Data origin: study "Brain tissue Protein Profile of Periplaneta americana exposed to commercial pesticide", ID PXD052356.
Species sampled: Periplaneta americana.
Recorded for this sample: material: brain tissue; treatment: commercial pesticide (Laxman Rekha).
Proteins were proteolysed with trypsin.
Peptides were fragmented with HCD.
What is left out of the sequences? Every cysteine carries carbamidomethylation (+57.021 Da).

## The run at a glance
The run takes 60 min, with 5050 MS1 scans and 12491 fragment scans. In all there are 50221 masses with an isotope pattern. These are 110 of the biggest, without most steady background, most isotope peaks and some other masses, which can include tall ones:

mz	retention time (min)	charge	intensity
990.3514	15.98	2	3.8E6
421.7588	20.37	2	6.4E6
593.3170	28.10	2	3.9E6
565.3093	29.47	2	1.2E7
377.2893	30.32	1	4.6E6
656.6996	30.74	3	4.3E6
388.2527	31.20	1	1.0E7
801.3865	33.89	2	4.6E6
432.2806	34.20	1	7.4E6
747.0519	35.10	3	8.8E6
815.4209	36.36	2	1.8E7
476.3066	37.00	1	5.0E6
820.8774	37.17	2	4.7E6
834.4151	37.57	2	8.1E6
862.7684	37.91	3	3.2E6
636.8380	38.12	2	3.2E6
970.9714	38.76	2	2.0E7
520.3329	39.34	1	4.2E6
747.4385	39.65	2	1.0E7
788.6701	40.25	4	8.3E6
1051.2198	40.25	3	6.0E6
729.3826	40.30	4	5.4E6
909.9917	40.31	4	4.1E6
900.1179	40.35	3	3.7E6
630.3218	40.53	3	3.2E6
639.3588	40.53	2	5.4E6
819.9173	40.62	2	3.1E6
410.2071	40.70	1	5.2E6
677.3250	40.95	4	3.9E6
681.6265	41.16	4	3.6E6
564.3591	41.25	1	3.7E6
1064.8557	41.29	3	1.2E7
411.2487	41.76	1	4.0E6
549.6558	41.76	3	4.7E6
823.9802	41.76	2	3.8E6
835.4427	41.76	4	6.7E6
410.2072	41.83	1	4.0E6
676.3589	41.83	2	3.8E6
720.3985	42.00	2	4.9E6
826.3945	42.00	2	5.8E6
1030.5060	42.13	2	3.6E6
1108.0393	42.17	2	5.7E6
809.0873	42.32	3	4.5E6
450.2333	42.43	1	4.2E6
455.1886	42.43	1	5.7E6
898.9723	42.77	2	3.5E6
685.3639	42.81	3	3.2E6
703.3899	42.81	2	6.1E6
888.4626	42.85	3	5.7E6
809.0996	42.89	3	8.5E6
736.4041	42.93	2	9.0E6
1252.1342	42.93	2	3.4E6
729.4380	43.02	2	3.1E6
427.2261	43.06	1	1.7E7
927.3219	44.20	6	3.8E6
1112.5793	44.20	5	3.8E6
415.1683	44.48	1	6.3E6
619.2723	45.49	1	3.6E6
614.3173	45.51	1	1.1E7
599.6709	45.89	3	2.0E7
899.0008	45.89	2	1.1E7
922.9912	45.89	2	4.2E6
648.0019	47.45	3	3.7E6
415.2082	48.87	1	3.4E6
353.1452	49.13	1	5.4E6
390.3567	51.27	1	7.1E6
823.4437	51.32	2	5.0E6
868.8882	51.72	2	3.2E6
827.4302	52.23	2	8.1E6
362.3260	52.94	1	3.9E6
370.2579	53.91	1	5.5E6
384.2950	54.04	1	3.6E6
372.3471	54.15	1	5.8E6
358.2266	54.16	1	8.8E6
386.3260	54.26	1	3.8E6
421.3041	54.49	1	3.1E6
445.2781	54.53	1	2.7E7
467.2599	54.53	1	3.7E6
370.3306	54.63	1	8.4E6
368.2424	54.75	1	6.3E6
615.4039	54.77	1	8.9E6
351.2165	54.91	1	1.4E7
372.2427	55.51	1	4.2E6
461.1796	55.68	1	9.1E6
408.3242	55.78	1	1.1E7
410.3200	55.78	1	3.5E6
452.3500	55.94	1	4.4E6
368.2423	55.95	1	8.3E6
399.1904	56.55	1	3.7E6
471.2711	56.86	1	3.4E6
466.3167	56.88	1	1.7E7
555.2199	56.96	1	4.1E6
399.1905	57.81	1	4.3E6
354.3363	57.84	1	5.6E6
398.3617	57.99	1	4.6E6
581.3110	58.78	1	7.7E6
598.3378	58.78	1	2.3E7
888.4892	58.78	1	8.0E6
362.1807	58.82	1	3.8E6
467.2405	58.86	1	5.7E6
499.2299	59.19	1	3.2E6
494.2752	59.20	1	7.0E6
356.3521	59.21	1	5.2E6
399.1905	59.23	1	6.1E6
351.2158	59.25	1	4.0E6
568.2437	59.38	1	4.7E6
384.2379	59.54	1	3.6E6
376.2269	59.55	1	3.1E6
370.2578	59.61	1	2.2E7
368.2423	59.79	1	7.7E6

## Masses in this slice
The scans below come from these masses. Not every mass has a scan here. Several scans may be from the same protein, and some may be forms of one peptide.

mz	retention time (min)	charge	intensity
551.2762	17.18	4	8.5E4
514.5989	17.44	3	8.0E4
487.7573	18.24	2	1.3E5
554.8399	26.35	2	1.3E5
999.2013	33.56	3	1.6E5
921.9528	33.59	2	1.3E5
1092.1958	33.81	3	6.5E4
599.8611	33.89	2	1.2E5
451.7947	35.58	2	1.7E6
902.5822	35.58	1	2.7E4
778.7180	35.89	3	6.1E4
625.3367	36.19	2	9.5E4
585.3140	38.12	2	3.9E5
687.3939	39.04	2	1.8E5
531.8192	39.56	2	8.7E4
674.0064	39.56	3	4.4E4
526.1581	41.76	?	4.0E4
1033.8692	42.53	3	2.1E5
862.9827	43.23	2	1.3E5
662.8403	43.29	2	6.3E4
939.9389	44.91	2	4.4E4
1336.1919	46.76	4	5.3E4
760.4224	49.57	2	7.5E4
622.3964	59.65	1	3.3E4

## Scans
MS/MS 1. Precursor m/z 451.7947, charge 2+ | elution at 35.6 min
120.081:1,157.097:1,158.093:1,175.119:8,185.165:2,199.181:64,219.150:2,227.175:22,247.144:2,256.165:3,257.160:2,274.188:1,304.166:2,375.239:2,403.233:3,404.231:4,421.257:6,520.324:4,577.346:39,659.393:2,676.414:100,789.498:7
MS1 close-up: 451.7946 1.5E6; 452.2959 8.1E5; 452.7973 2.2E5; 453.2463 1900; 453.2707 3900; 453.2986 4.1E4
Likeliest peptide: LIVGVFVR
Conf.: very high
Source protein: LIM zinc-binding domain-containing protein (ANN_15074, A0ABQ8SZM6)
Peaks accounted for: 175.119 (y1), 274.188 (y2), 421.257 (y3), 520.324 (y4), 577.346 (y5), 676.414 (y6), 789.498 (y7), 227.175 (b2), 158.093 (y1-NH3), 257.160 (y2-NH3), 404.231 (y3-NH3), 659.393 (y6-NH3), 199.181 (a2), 157.097 (internal-VG), 219.150 (internal-VF-CO), 247.144 (internal-VF), 256.165 (internal-VGV), 304.166 (internal-GVF), 403.233 (internal-VGVF), 120.081 (imm(F))

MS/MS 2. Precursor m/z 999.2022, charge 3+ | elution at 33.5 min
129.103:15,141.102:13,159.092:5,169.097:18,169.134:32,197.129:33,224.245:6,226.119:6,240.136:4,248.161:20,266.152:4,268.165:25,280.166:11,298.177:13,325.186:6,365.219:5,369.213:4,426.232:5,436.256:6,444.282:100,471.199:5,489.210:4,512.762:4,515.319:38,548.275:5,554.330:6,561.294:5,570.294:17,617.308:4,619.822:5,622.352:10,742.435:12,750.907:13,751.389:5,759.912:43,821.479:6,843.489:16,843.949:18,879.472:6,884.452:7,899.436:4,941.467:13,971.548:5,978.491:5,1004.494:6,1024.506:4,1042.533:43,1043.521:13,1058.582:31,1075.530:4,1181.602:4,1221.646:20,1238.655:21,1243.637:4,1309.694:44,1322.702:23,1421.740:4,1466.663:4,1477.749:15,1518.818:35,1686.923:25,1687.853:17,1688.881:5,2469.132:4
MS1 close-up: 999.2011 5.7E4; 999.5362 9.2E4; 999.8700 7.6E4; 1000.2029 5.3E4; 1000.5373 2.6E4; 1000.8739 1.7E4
Likeliest peptide: GGSTWKPQVTPVAPAPVTYSQTNIAPVTK
Conf.: very high
Source protein: LIM zinc-binding domain-containing protein (ANN_15074, A0ABQ8SZM6)
Peaks accounted for: 248.161 (y2), 444.282 (y4), 515.319 (y5), 742.435 (y7), 843.489 (y8), 971.548 (y9), 1058.582 (y10), 1221.646 (y11), 1322.702 (y12), 1421.740 (y13), 1518.818 (y14), 759.912 (y14++), 1686.923 (y16), 843.949 (y16++), 879.472 (y17++), 489.210 (b5), 617.308 (b6), 941.467 (b9), 1042.533 (b10), 570.294 (b11++), 1238.655 (b12), 619.822 (b12++), 1309.694 (b13), 129.103 (y1-H2O), 750.907 (y14-H2O++), 751.389 (y14-NH3++), 471.199 (b5-H2O), 1024.506 (b10-H2O), 512.762 (b10-H2O++), 561.294 (b11-H2O++), 1004.494 (b20-NH3++), 141.102 (internal-AP-CO), 169.097 (internal-AP), 169.134 (internal-PV-CO), 197.129 (internal-PV), 226.119 (internal-PQ), 240.136 (internal-APA), 266.152 (internal-PAP), 268.165 (internal-PVA), 280.166 (internal-VTP-H2O), 298.177 (internal-VTP), 325.186 (internal-PQV), 365.219 (internal-PVAP), 369.213 (internal-TPVA), 426.232 (internal-PQVT), 436.256 (internal-PVAPA), 548.275 (internal-PVTYS), 622.352 (internal-PQVTPV), 159.092 (imm(W))

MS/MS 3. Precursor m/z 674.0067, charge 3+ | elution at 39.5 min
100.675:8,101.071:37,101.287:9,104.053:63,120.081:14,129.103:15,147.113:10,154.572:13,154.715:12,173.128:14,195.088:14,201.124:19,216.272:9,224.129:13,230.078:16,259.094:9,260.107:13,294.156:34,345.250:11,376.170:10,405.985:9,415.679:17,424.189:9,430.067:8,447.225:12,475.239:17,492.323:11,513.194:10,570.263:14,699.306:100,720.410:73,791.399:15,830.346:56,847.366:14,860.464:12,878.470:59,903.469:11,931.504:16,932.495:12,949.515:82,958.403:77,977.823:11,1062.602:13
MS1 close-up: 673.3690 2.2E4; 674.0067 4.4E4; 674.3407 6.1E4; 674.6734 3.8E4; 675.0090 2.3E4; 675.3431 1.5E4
Likeliest peptide: GHVFEEMQIAGTPMFVVK
Conf.: very high
Source protein: Translational elongation factor EF-1 alpha (TEF2, A0ABQ8SJR4)
Peaks accounted for: 147.113 (y1), 345.250 (y3), 173.128 (y3++), 492.323 (y4), 720.410 (y6), 878.470 (y8), 949.515 (y9), 1062.602 (y10), 195.088 (b2), 294.156 (b3), 570.263 (b5), 699.306 (b6), 830.346 (b7), 415.679 (b7++), 958.403 (b8), 129.103 (y1-H2O), 860.464 (y8-H2O), 931.504 (y9-H2O), 932.495 (y9-NH3), 259.094 (internal-EE), 260.107 (internal-MQ), 376.170 (internal-PMF), 475.239 (internal-PMFV), 101.071 (imm(Q)), 104.053 (imm(M)), 120.081 (imm(F))

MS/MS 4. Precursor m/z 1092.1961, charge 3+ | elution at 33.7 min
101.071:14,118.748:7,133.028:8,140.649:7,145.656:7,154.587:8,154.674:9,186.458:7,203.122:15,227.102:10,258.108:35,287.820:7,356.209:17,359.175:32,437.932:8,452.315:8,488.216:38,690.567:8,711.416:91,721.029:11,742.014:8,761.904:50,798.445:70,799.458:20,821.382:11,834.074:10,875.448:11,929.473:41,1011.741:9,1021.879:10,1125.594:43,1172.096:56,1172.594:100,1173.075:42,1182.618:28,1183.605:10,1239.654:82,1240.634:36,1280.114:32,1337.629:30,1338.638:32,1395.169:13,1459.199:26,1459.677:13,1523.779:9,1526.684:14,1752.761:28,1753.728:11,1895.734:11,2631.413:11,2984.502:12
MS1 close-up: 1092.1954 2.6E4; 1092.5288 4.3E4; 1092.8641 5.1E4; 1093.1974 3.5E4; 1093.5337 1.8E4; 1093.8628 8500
Likeliest peptide: MVQEIDSEPRDPEPEPSVGGPVMSPPATGLR
Conf.: high
Source protein: LIM zinc-binding domain-containing protein (ANN_15074, A0ABQ8SZM6)
Peaks accounted for: 711.416 (y7), 356.209 (y7++), 798.445 (y8), 929.473 (y9), 1125.594 (y11), 1182.618 (y12), 1239.654 (y13), 761.904 (y16++), 1172.096 (y23++), 1280.114 (y25++), 1337.629 (y26++), 359.175 (b3), 488.216 (b4), 1526.684 (b13), 1752.761 (b15), 203.122 (a2), 227.102 (internal-EP), 258.108 (internal-QE), 101.071 (imm(Q)), 1172.594 (y23++ isotope)

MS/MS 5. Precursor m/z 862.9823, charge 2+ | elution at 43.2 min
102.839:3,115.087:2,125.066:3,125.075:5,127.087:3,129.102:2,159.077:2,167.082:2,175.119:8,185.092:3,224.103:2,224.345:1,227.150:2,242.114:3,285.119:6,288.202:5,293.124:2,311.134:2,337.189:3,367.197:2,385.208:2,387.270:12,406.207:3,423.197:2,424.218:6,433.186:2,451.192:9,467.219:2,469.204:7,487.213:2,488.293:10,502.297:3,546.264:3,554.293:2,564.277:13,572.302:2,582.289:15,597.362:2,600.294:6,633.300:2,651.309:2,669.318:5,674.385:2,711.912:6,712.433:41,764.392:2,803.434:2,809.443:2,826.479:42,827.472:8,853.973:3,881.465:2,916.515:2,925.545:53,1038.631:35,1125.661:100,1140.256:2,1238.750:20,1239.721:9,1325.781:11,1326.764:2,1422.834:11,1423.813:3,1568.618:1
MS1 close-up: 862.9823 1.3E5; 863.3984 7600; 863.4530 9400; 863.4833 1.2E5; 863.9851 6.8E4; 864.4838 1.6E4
Likeliest peptide: TGSGPSLSIVNPLDVLR
Conf.: very high
Source protein: Diuretic peptide (A0A0U2JZ21)
Peaks accounted for: 175.119 (y1), 288.202 (y2), 387.270 (y3), 502.297 (y4), 712.433 (y6), 826.479 (y7), 925.545 (y8), 1038.631 (y9), 1125.661 (y10), 1238.750 (y11), 1325.781 (y12), 1422.834 (y13), 711.912 (y13++), 159.077 (b2), 487.213 (b6), 600.294 (b7), 597.362 (y5-H2O), 809.443 (y7-NH3), 285.119 (b4-H2O), 469.204 (b6-H2O), 582.289 (b7-H2O), 669.318 (b8-H2O), 881.465 (b10-H2O), 572.302 (a7), 853.973 (p-H2O++), 167.082 (internal-PS-H2O), 185.092 (internal-PS), 224.103 (internal-SGP-H2O), 242.114 (internal-SGP), 385.208 (internal-PSLS)

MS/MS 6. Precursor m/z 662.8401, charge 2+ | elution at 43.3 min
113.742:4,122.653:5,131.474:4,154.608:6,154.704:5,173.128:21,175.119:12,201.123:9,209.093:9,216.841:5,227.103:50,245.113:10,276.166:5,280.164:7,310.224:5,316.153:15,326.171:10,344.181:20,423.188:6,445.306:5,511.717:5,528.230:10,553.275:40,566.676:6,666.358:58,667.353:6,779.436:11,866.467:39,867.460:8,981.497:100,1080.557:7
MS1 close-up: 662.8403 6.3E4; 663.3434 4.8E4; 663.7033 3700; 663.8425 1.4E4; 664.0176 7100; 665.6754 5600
Likeliest peptide: [Acetyl]-TTVDSILNYTR
Conf.: very high
Source protein: J domain-containing protein (ANN_14277, A0ABQ8SXA4)
Peaks accounted for: 175.119 (y1), 276.166 (y2), 553.275 (y4), 666.358 (y5), 779.436 (y6), 866.467 (y7), 981.497 (y8), 1080.557 (y9), 245.113 (b2), 344.181 (b3), 227.103 (b2-H2O), 326.171 (b3-H2O), 528.230 (b5-H2O), 173.128 (internal-TV-CO), 201.123 (internal-TV)

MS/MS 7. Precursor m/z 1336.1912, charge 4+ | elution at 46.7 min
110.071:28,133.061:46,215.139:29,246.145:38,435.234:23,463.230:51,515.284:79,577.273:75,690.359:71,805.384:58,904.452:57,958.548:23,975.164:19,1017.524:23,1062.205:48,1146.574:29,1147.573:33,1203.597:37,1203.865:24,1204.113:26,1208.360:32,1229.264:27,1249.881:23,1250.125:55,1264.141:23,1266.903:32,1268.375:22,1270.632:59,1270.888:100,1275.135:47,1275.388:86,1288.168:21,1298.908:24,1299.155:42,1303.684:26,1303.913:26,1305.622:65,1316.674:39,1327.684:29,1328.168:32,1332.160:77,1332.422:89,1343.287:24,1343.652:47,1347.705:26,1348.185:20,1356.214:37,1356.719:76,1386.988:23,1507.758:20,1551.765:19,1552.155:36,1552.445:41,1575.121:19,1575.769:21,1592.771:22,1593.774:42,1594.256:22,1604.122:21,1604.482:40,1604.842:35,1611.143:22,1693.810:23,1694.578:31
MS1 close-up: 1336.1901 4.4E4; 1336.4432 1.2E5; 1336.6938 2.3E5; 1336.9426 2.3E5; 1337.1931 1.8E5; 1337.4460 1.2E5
Likeliest peptide: no confident match

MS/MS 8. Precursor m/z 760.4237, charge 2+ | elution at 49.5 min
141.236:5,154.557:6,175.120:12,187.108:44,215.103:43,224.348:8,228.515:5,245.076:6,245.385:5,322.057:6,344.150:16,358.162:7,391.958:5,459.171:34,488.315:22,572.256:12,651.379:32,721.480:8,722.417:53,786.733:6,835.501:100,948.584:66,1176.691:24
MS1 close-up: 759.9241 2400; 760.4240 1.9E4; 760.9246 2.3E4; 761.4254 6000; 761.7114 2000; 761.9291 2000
Likeliest peptide: DVEDLILAYTLVR
Conf.: very high
Source protein: Vitellogenin-2 (VG2, Q9BPS0)
Peaks accounted for: 175.120 (y1), 488.315 (y4), 651.379 (y5), 722.417 (y6), 835.501 (y7), 948.584 (y8), 1176.691 (y10), 215.103 (b2), 344.150 (b3), 459.171 (b4), 572.256 (b5), 187.108 (a2), 245.076 (internal-ED), 358.162 (internal-EDL)

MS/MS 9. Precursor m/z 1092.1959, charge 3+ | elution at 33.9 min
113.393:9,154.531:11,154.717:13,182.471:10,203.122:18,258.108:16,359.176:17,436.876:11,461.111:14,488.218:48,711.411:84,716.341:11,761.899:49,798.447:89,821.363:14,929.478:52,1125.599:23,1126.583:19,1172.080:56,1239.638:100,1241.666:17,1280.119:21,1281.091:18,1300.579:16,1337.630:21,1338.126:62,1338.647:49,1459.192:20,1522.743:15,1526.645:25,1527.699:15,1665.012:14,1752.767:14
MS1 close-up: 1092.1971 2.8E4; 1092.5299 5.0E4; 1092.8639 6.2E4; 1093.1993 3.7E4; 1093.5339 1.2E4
The same precursor as scan 4 and at about the same time. Shared peaks include scan 4's y8, y9, y11, y13, y16++, y23++, y25++ and y26++.
Likeliest peptide: MVQEIDSEPRDPEPEPSVGGPVMSPPATGLR
Conf.: high
Source protein: LIM zinc-binding domain-containing protein (ANN_15074, A0ABQ8SZM6)
Peaks accounted for: 711.411 (y7), 798.447 (y8), 929.478 (y9), 1125.599 (y11), 1239.638 (y13), 761.899 (y16++), 1172.080 (y23++), 1280.119 (y25++), 1337.630 (y26++), 1522.743 (y29++), 359.176 (b3), 488.218 (b4), 716.341 (b6), 1300.579 (b11), 1526.645 (b13), 1752.767 (b15), 203.122 (a2), 258.108 (internal-QE), 1338.126 (y26++ isotope)

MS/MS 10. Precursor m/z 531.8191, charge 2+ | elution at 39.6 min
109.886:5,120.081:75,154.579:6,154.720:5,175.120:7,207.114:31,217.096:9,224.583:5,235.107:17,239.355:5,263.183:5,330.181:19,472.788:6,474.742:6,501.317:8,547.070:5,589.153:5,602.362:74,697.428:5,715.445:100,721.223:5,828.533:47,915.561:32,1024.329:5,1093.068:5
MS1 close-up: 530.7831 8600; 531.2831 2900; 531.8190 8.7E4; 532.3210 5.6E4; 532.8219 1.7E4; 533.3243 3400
Likeliest peptide: FSILTNLVR
Conf.: very high
Source protein: Vitellogenin-2 (VG2, Q9BPS0)
Peaks accounted for: 175.120 (y1), 501.317 (y4), 602.362 (y5), 715.445 (y6), 828.533 (y7), 915.561 (y8), 235.107 (b2), 697.428 (y6-H2O), 217.096 (b2-H2O), 330.181 (b3-H2O), 207.114 (a2), 120.081 (imm(F))

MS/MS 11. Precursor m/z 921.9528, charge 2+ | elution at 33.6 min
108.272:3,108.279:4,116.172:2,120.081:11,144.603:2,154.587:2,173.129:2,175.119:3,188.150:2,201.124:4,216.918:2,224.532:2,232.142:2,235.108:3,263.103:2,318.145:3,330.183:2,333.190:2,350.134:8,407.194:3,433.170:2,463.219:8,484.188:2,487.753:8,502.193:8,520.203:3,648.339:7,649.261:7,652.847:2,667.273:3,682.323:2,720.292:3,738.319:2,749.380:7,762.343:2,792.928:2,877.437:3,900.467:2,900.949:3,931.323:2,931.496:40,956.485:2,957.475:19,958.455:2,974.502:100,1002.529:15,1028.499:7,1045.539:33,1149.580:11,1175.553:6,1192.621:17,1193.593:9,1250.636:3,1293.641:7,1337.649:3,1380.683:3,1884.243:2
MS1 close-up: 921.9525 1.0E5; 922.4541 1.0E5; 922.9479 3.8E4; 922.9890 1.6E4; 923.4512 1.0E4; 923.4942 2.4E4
Likeliest peptide: no confident match

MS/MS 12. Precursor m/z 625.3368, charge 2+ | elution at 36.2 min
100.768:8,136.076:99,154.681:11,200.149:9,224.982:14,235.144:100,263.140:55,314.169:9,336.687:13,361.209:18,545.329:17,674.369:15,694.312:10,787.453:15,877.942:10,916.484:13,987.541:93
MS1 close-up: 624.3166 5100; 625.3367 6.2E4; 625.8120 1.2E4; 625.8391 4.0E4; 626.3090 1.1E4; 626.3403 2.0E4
Likeliest peptide: VYAELEAIVDK
Conf.: very high
Source protein: BAR domain-containing protein (ANN_20995, A0ABQ8SF00)
Peaks accounted for: 361.209 (y3), 545.329 (y5), 674.369 (y6), 787.453 (y7), 916.484 (y8), 987.541 (y9), 263.140 (b2), 235.144 (a2), 314.169 (internal-AEL), 136.076 (imm(Y))

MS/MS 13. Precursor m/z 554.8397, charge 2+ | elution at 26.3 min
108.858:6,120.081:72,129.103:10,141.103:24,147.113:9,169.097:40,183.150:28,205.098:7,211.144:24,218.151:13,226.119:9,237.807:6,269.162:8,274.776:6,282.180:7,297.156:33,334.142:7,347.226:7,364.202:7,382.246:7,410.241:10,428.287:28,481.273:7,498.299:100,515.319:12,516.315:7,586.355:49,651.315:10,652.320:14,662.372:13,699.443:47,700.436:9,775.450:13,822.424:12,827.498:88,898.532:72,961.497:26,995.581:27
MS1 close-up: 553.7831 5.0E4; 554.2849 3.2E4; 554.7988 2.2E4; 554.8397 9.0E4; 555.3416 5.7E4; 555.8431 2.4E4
Likeliest peptide: IPAGAIASPLAK
Conf.: very high
Source protein: LIM zinc-binding domain-containing protein (ANN_15074, A0ABQ8SZM6)
Peaks accounted for: 147.113 (y1), 218.151 (y2), 428.287 (y4), 515.319 (y5), 586.355 (y6), 699.443 (y7), 827.498 (y9), 898.532 (y10), 995.581 (y11), 498.299 (y11++), 211.144 (b2), 282.180 (b3), 410.241 (b5), 129.103 (y1-H2O), 183.150 (a2), 382.246 (a5), 141.103 (internal-PA-CO), 169.097 (internal-PA), 226.119 (internal-PAG), 297.156 (internal-PAGA)

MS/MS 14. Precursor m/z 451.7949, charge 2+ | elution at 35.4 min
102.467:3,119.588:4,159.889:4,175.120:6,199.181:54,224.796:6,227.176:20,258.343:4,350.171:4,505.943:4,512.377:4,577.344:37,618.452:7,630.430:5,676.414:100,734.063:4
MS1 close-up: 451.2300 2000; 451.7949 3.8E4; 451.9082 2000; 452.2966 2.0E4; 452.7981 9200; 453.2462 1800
Same precursor as scan 1 and at about the same time. Recurring here: that scan's b2, y1, y5 and y6.
Likeliest peptide: LIVGVFVR
Conf.: high
Source protein: LIM zinc-binding domain-containing protein (ANN_15074, A0ABQ8SZM6)
Peaks accounted for: 175.120 (y1), 577.344 (y5), 676.414 (y6), 227.176 (b2), 199.181 (a2)

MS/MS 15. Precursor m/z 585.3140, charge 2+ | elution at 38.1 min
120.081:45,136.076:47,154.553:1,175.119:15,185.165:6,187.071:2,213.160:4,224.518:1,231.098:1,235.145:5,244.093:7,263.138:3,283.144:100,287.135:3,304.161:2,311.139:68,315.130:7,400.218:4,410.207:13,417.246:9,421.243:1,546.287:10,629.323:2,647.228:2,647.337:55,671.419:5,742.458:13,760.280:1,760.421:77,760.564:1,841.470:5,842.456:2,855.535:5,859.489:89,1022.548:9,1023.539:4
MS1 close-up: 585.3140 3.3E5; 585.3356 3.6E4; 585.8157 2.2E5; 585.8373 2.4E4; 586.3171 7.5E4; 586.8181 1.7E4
Likeliest peptide: FYVLTELER
Conf.: very high
Source protein: Diuretic peptide (A0A0U2JZ21)
Peaks accounted for: 175.119 (y1), 304.161 (y2), 417.246 (y3), 546.287 (y4), 647.337 (y5), 760.421 (y6), 859.489 (y7), 1022.548 (y8), 311.139 (b2), 410.207 (b3), 287.135 (y2-NH3), 400.218 (y3-NH3), 629.323 (y5-H2O), 842.456 (y7-NH3), 421.243 (y7-H2O++), 283.144 (a2), 185.165 (internal-VL-CO), 213.160 (internal-VL), 231.098 (internal-TE), 235.145 (internal-YV-CO), 263.138 (internal-YV), 120.081 (imm(F)), 136.076 (imm(Y))

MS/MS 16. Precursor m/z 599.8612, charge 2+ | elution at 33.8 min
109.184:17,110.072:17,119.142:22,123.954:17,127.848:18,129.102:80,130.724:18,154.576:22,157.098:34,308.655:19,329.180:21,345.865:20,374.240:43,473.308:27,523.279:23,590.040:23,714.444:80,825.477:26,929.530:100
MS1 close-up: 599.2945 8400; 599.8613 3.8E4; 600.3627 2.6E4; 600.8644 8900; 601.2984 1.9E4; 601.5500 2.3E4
Likeliest peptide: GVLSQIQVNLK
Conf.: very high
Source protein: Vitellogenin-2 (VG2, Q9BPS0)
Peaks accounted for: 374.240 (y3), 473.308 (y4), 714.444 (y6), 929.530 (y8), 157.098 (b2), 825.477 (b8), 129.102 (a2), 329.180 (internal-LSQ)

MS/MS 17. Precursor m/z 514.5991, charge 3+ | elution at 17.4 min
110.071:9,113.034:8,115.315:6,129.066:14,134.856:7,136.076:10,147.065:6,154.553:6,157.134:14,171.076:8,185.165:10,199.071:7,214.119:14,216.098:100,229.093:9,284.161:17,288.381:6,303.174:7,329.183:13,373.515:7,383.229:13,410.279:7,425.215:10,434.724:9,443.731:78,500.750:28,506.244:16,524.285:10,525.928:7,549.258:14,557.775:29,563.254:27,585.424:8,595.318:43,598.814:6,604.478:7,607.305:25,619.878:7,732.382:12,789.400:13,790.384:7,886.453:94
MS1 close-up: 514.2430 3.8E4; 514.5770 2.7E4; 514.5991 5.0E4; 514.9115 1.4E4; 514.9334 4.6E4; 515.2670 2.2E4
Likeliest peptide: none found

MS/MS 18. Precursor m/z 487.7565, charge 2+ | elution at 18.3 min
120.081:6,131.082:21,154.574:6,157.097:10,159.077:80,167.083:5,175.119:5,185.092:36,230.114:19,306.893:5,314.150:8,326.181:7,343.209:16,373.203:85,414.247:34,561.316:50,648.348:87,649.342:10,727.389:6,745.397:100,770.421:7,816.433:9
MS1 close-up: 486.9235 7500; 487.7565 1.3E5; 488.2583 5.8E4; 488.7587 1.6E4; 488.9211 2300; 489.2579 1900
Likeliest peptide: SAAPSFAPAR
Conf.: very high
Source protein: LIM zinc-binding domain-containing protein (ANN_15074, A0ABQ8SZM6)
Peaks accounted for: 175.119 (y1), 343.209 (y3), 414.247 (y4), 561.316 (y5), 648.348 (y6), 745.397 (y7), 373.203 (y7++), 816.433 (y8), 159.077 (b2), 230.114 (b3), 326.181 (y3-NH3), 727.389 (y7-H2O), 131.082 (a2), 157.097 (internal-PS-CO), 167.083 (internal-PS-H2O), 185.092 (internal-PS), 120.081 (imm(F))

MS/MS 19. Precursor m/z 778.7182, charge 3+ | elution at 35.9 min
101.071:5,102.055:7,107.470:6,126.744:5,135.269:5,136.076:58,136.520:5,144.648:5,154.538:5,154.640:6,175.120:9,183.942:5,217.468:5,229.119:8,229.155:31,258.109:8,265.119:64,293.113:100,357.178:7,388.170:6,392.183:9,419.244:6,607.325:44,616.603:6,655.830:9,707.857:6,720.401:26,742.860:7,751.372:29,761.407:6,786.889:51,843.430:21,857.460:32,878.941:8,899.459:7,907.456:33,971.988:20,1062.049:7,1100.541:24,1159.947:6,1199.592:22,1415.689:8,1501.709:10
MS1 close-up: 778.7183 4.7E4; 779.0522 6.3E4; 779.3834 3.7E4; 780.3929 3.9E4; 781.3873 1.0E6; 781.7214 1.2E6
Likeliest peptide: YEVEGALASSQVNEHISTMLR
Conf.: very high
Source protein: Vitellogenin-2 (VG2, Q9BPS0)
Peaks accounted for: 175.120 (y1), 419.244 (y3), 607.325 (y5), 720.401 (y6), 857.460 (y7), 1100.541 (y9), 707.857 (y12++), 751.372 (y13++), 786.889 (y14++), 843.430 (y15++), 878.941 (y16++), 907.456 (y17++), 971.988 (y18++), 293.113 (b2), 392.183 (b3), 655.830 (y11-NH3++), 742.860 (y13-NH3++), 265.119 (a2), 229.119 (internal-EV), 258.109 (internal-EGA), 357.178 (internal-VEGA), 101.071 (imm(Q)), 102.055 (imm(E)), 136.076 (imm(Y))

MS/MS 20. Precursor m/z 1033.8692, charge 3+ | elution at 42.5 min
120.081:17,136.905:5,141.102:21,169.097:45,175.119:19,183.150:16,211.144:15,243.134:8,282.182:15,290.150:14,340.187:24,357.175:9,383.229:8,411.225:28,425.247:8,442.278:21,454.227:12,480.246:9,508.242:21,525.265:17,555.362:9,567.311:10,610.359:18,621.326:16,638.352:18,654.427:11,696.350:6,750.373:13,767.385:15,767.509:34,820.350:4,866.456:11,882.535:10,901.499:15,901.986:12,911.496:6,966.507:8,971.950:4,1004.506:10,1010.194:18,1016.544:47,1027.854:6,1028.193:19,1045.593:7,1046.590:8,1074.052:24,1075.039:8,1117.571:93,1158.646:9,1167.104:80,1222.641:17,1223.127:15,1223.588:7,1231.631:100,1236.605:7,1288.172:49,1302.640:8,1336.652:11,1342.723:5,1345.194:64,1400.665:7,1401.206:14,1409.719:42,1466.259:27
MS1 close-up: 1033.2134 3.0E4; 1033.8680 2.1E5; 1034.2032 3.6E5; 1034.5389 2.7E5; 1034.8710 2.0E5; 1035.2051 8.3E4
Likeliest peptide: APLENLEVSDTETQREELYDIVLPAVR
Conf.: very high
Source protein: Vitellogenin-2 (VG2, Q9BPS0)
Peaks accounted for: 175.119 (y1), 442.278 (y4), 555.362 (y5), 654.427 (y6), 767.509 (y7), 882.535 (y8), 1045.593 (y9), 901.499 (y15++), 1016.544 (y17++), 1074.052 (y18++), 1117.571 (y19++), 1167.104 (y20++), 1231.631 (y21++), 1288.172 (y22++), 1345.194 (y23++), 1409.719 (y24++), 1466.259 (y25++), 1010.194 (y26+++), 169.097 (b2), 282.182 (b3), 411.225 (b4), 525.265 (b5), 638.352 (b6), 767.385 (b7), 866.456 (b8), 1223.588 (b21++), 425.247 (y4-NH3), 1222.641 (y21-H2O++), 1223.127 (y21-NH3++), 1401.206 (y24-NH3++), 508.242 (b5-NH3), 621.326 (b6-NH3), 750.373 (b7-NH3), 141.102 (a2), 383.229 (a4), 610.359 (a6), 1027.854 (p-H2O+++), 1028.193 (p-NH3+++), 183.150 (internal-PL-CO), 211.144 (internal-PL), 243.134 (internal-LE), 340.187 (internal-PLE), 357.175 (internal-LEN), 454.227 (internal-PLEN), 567.311 (internal-PLENL), 1046.590 (y9 isotope)

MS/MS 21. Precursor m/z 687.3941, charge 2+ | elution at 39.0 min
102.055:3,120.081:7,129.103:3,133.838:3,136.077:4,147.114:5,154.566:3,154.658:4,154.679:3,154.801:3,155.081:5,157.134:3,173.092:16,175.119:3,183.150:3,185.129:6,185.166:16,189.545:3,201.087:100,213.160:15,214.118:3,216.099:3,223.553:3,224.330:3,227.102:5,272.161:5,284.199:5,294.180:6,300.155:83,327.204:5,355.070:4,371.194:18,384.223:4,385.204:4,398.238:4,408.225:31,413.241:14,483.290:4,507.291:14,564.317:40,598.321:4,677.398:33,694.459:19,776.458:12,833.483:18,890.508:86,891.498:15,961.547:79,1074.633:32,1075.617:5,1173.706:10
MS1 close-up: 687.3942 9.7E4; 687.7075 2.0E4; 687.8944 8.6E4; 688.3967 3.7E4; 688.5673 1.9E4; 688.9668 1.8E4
Likeliest peptide: AEVLAGGVLGVNFK
Conf.: very high
Source protein: LIM zinc-binding domain-containing protein (ANN_15074, A0ABQ8SZM6)
Peaks accounted for: 147.114 (y1), 294.180 (y2), 408.225 (y3), 507.291 (y4), 564.317 (y5), 677.398 (y6), 776.458 (y7), 833.483 (y8), 890.508 (y9), 961.547 (y10), 1074.633 (y11), 1173.706 (y12), 201.087 (b2), 300.155 (b3), 413.241 (b4), 598.321 (b7), 129.103 (y1-H2O), 173.092 (a2), 272.161 (a3), 157.134 (internal-LA-CO), 185.129 (internal-LA), 185.166 (internal-VL-CO), 213.160 (internal-VL), 214.118 (internal-VN), 284.199 (internal-VLA), 327.204 (internal-GGVL), 384.223 (internal-LGVN), 102.055 (imm(E)), 120.081 (imm(F))

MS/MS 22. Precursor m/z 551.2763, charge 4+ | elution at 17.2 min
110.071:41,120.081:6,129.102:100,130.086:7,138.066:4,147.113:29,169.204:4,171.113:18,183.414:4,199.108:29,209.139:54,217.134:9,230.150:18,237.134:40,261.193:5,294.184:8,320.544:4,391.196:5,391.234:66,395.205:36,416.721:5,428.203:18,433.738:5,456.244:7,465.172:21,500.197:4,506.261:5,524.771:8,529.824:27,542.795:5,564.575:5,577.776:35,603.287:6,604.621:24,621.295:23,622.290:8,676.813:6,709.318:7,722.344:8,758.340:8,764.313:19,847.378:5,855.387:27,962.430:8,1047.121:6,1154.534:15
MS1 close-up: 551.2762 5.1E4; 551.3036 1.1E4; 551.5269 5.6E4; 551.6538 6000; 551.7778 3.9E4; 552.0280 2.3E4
Likeliest peptide: HVSAPETKPTPTTPHDDPFK
Conf.: very high
Source protein: LIM zinc-binding domain-containing protein (ANN_15074, A0ABQ8SZM6)
Peaks accounted for: 147.113 (y1), 294.184 (y2), 391.234 (y3), 506.261 (y4), 758.340 (y6), 855.387 (y7), 428.203 (y7++), 1154.534 (y10), 577.776 (y10++), 237.134 (b2), 395.205 (b4), 621.295 (b6), 722.344 (b7), 524.771 (b10++), 604.621 (b17+++), 129.102 (y1-H2O), 130.086 (y1-NH3), 603.287 (b6-H2O), 416.721 (b8-H2O++), 209.139 (a2), 171.113 (internal-PT-CO), 199.108 (internal-PT), 230.150 (internal-TK), 456.244 (internal-PETK), 465.172 (internal-PHDD), 110.071 (imm(H)), 120.081 (imm(F))

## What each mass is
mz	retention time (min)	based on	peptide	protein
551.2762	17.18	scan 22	HVSAPETKPTPTTPHDDPFK	LIM zinc-binding domain-containing protein (A0ABQ8SZM6)
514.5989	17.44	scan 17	unlabelled	-
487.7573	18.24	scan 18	SAAPSFAPAR	LIM zinc-binding domain-containing protein (A0ABQ8SZM6)
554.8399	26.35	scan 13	IPAGAIASPLAK	LIM zinc-binding domain-containing protein (A0ABQ8SZM6)
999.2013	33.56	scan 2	GGSTWKPQVTPVAPAPVTYSQTNIAPVTK	LIM zinc-binding domain-containing protein (A0ABQ8SZM6)
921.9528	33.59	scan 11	unlabelled	-
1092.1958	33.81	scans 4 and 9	MVQEIDSEPRDPEPEPSVGGPVMSPPATGLR	LIM zinc-binding domain-containing protein (A0ABQ8SZM6)
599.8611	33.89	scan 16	GVLSQIQVNLK	VG2
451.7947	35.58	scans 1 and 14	LIVGVFVR	LIM zinc-binding domain-containing protein (A0ABQ8SZM6)
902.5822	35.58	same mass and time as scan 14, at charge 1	LIVGVFVR	LIM zinc-binding domain-containing protein (A0ABQ8SZM6)
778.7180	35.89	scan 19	YEVEGALASSQVNEHISTMLR	VG2
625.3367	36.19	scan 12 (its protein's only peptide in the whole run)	VYAELEAIVDK	BAR domain-containing protein (A0ABQ8SF00) (rests on one peptide)
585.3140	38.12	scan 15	FYVLTELER	Diuretic peptide (A0A0U2JZ21)
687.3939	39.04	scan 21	AEVLAGGVLGVNFK	LIM zinc-binding domain-containing protein (A0ABQ8SZM6)
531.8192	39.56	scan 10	FSILTNLVR	VG2
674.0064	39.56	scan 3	GHVFEEMQIAGTPMFVVK	TEF2
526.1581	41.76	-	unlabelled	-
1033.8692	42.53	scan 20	APLENLEVSDTETQREELYDIVLPAVR	VG2
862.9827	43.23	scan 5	TGSGPSLSIVNPLDVLR	Diuretic peptide (A0A0U2JZ21)
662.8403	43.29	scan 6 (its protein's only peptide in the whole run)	[Acetyl]-TTVDSILNYTR	J domain-containing protein (A0ABQ8SXA4) (rests on one peptide)
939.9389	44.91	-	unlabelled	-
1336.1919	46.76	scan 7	unlabelled	-
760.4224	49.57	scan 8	DVEDLILAYTLVR	VG2
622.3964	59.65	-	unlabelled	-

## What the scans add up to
- Scans 1, 2, 4, 9, 13, 14, 18, 21 and 22: 7 peptides of LIM zinc-binding domain-containing protein (ANN_15074, A0ABQ8SZM6). These scans cover residues 48-76, 141-154, 170-220, 235-242, 304-315 and 331-340 of its 450 residues.
- Scans 5 and 15: 2 peptides of Diuretic peptide (A0A0U2JZ21). These scans cover residues 6-14 and 26-42 of its 114 residues.
- Scans 8, 10, 16, 19 and 20: 5 peptides of Vitellogenin-2 (VG2, Q9BPS0). These scans cover residues 135-145, 484-492, 1231-1257, 1280-1300 and 1685-1697 of its 1876 residues.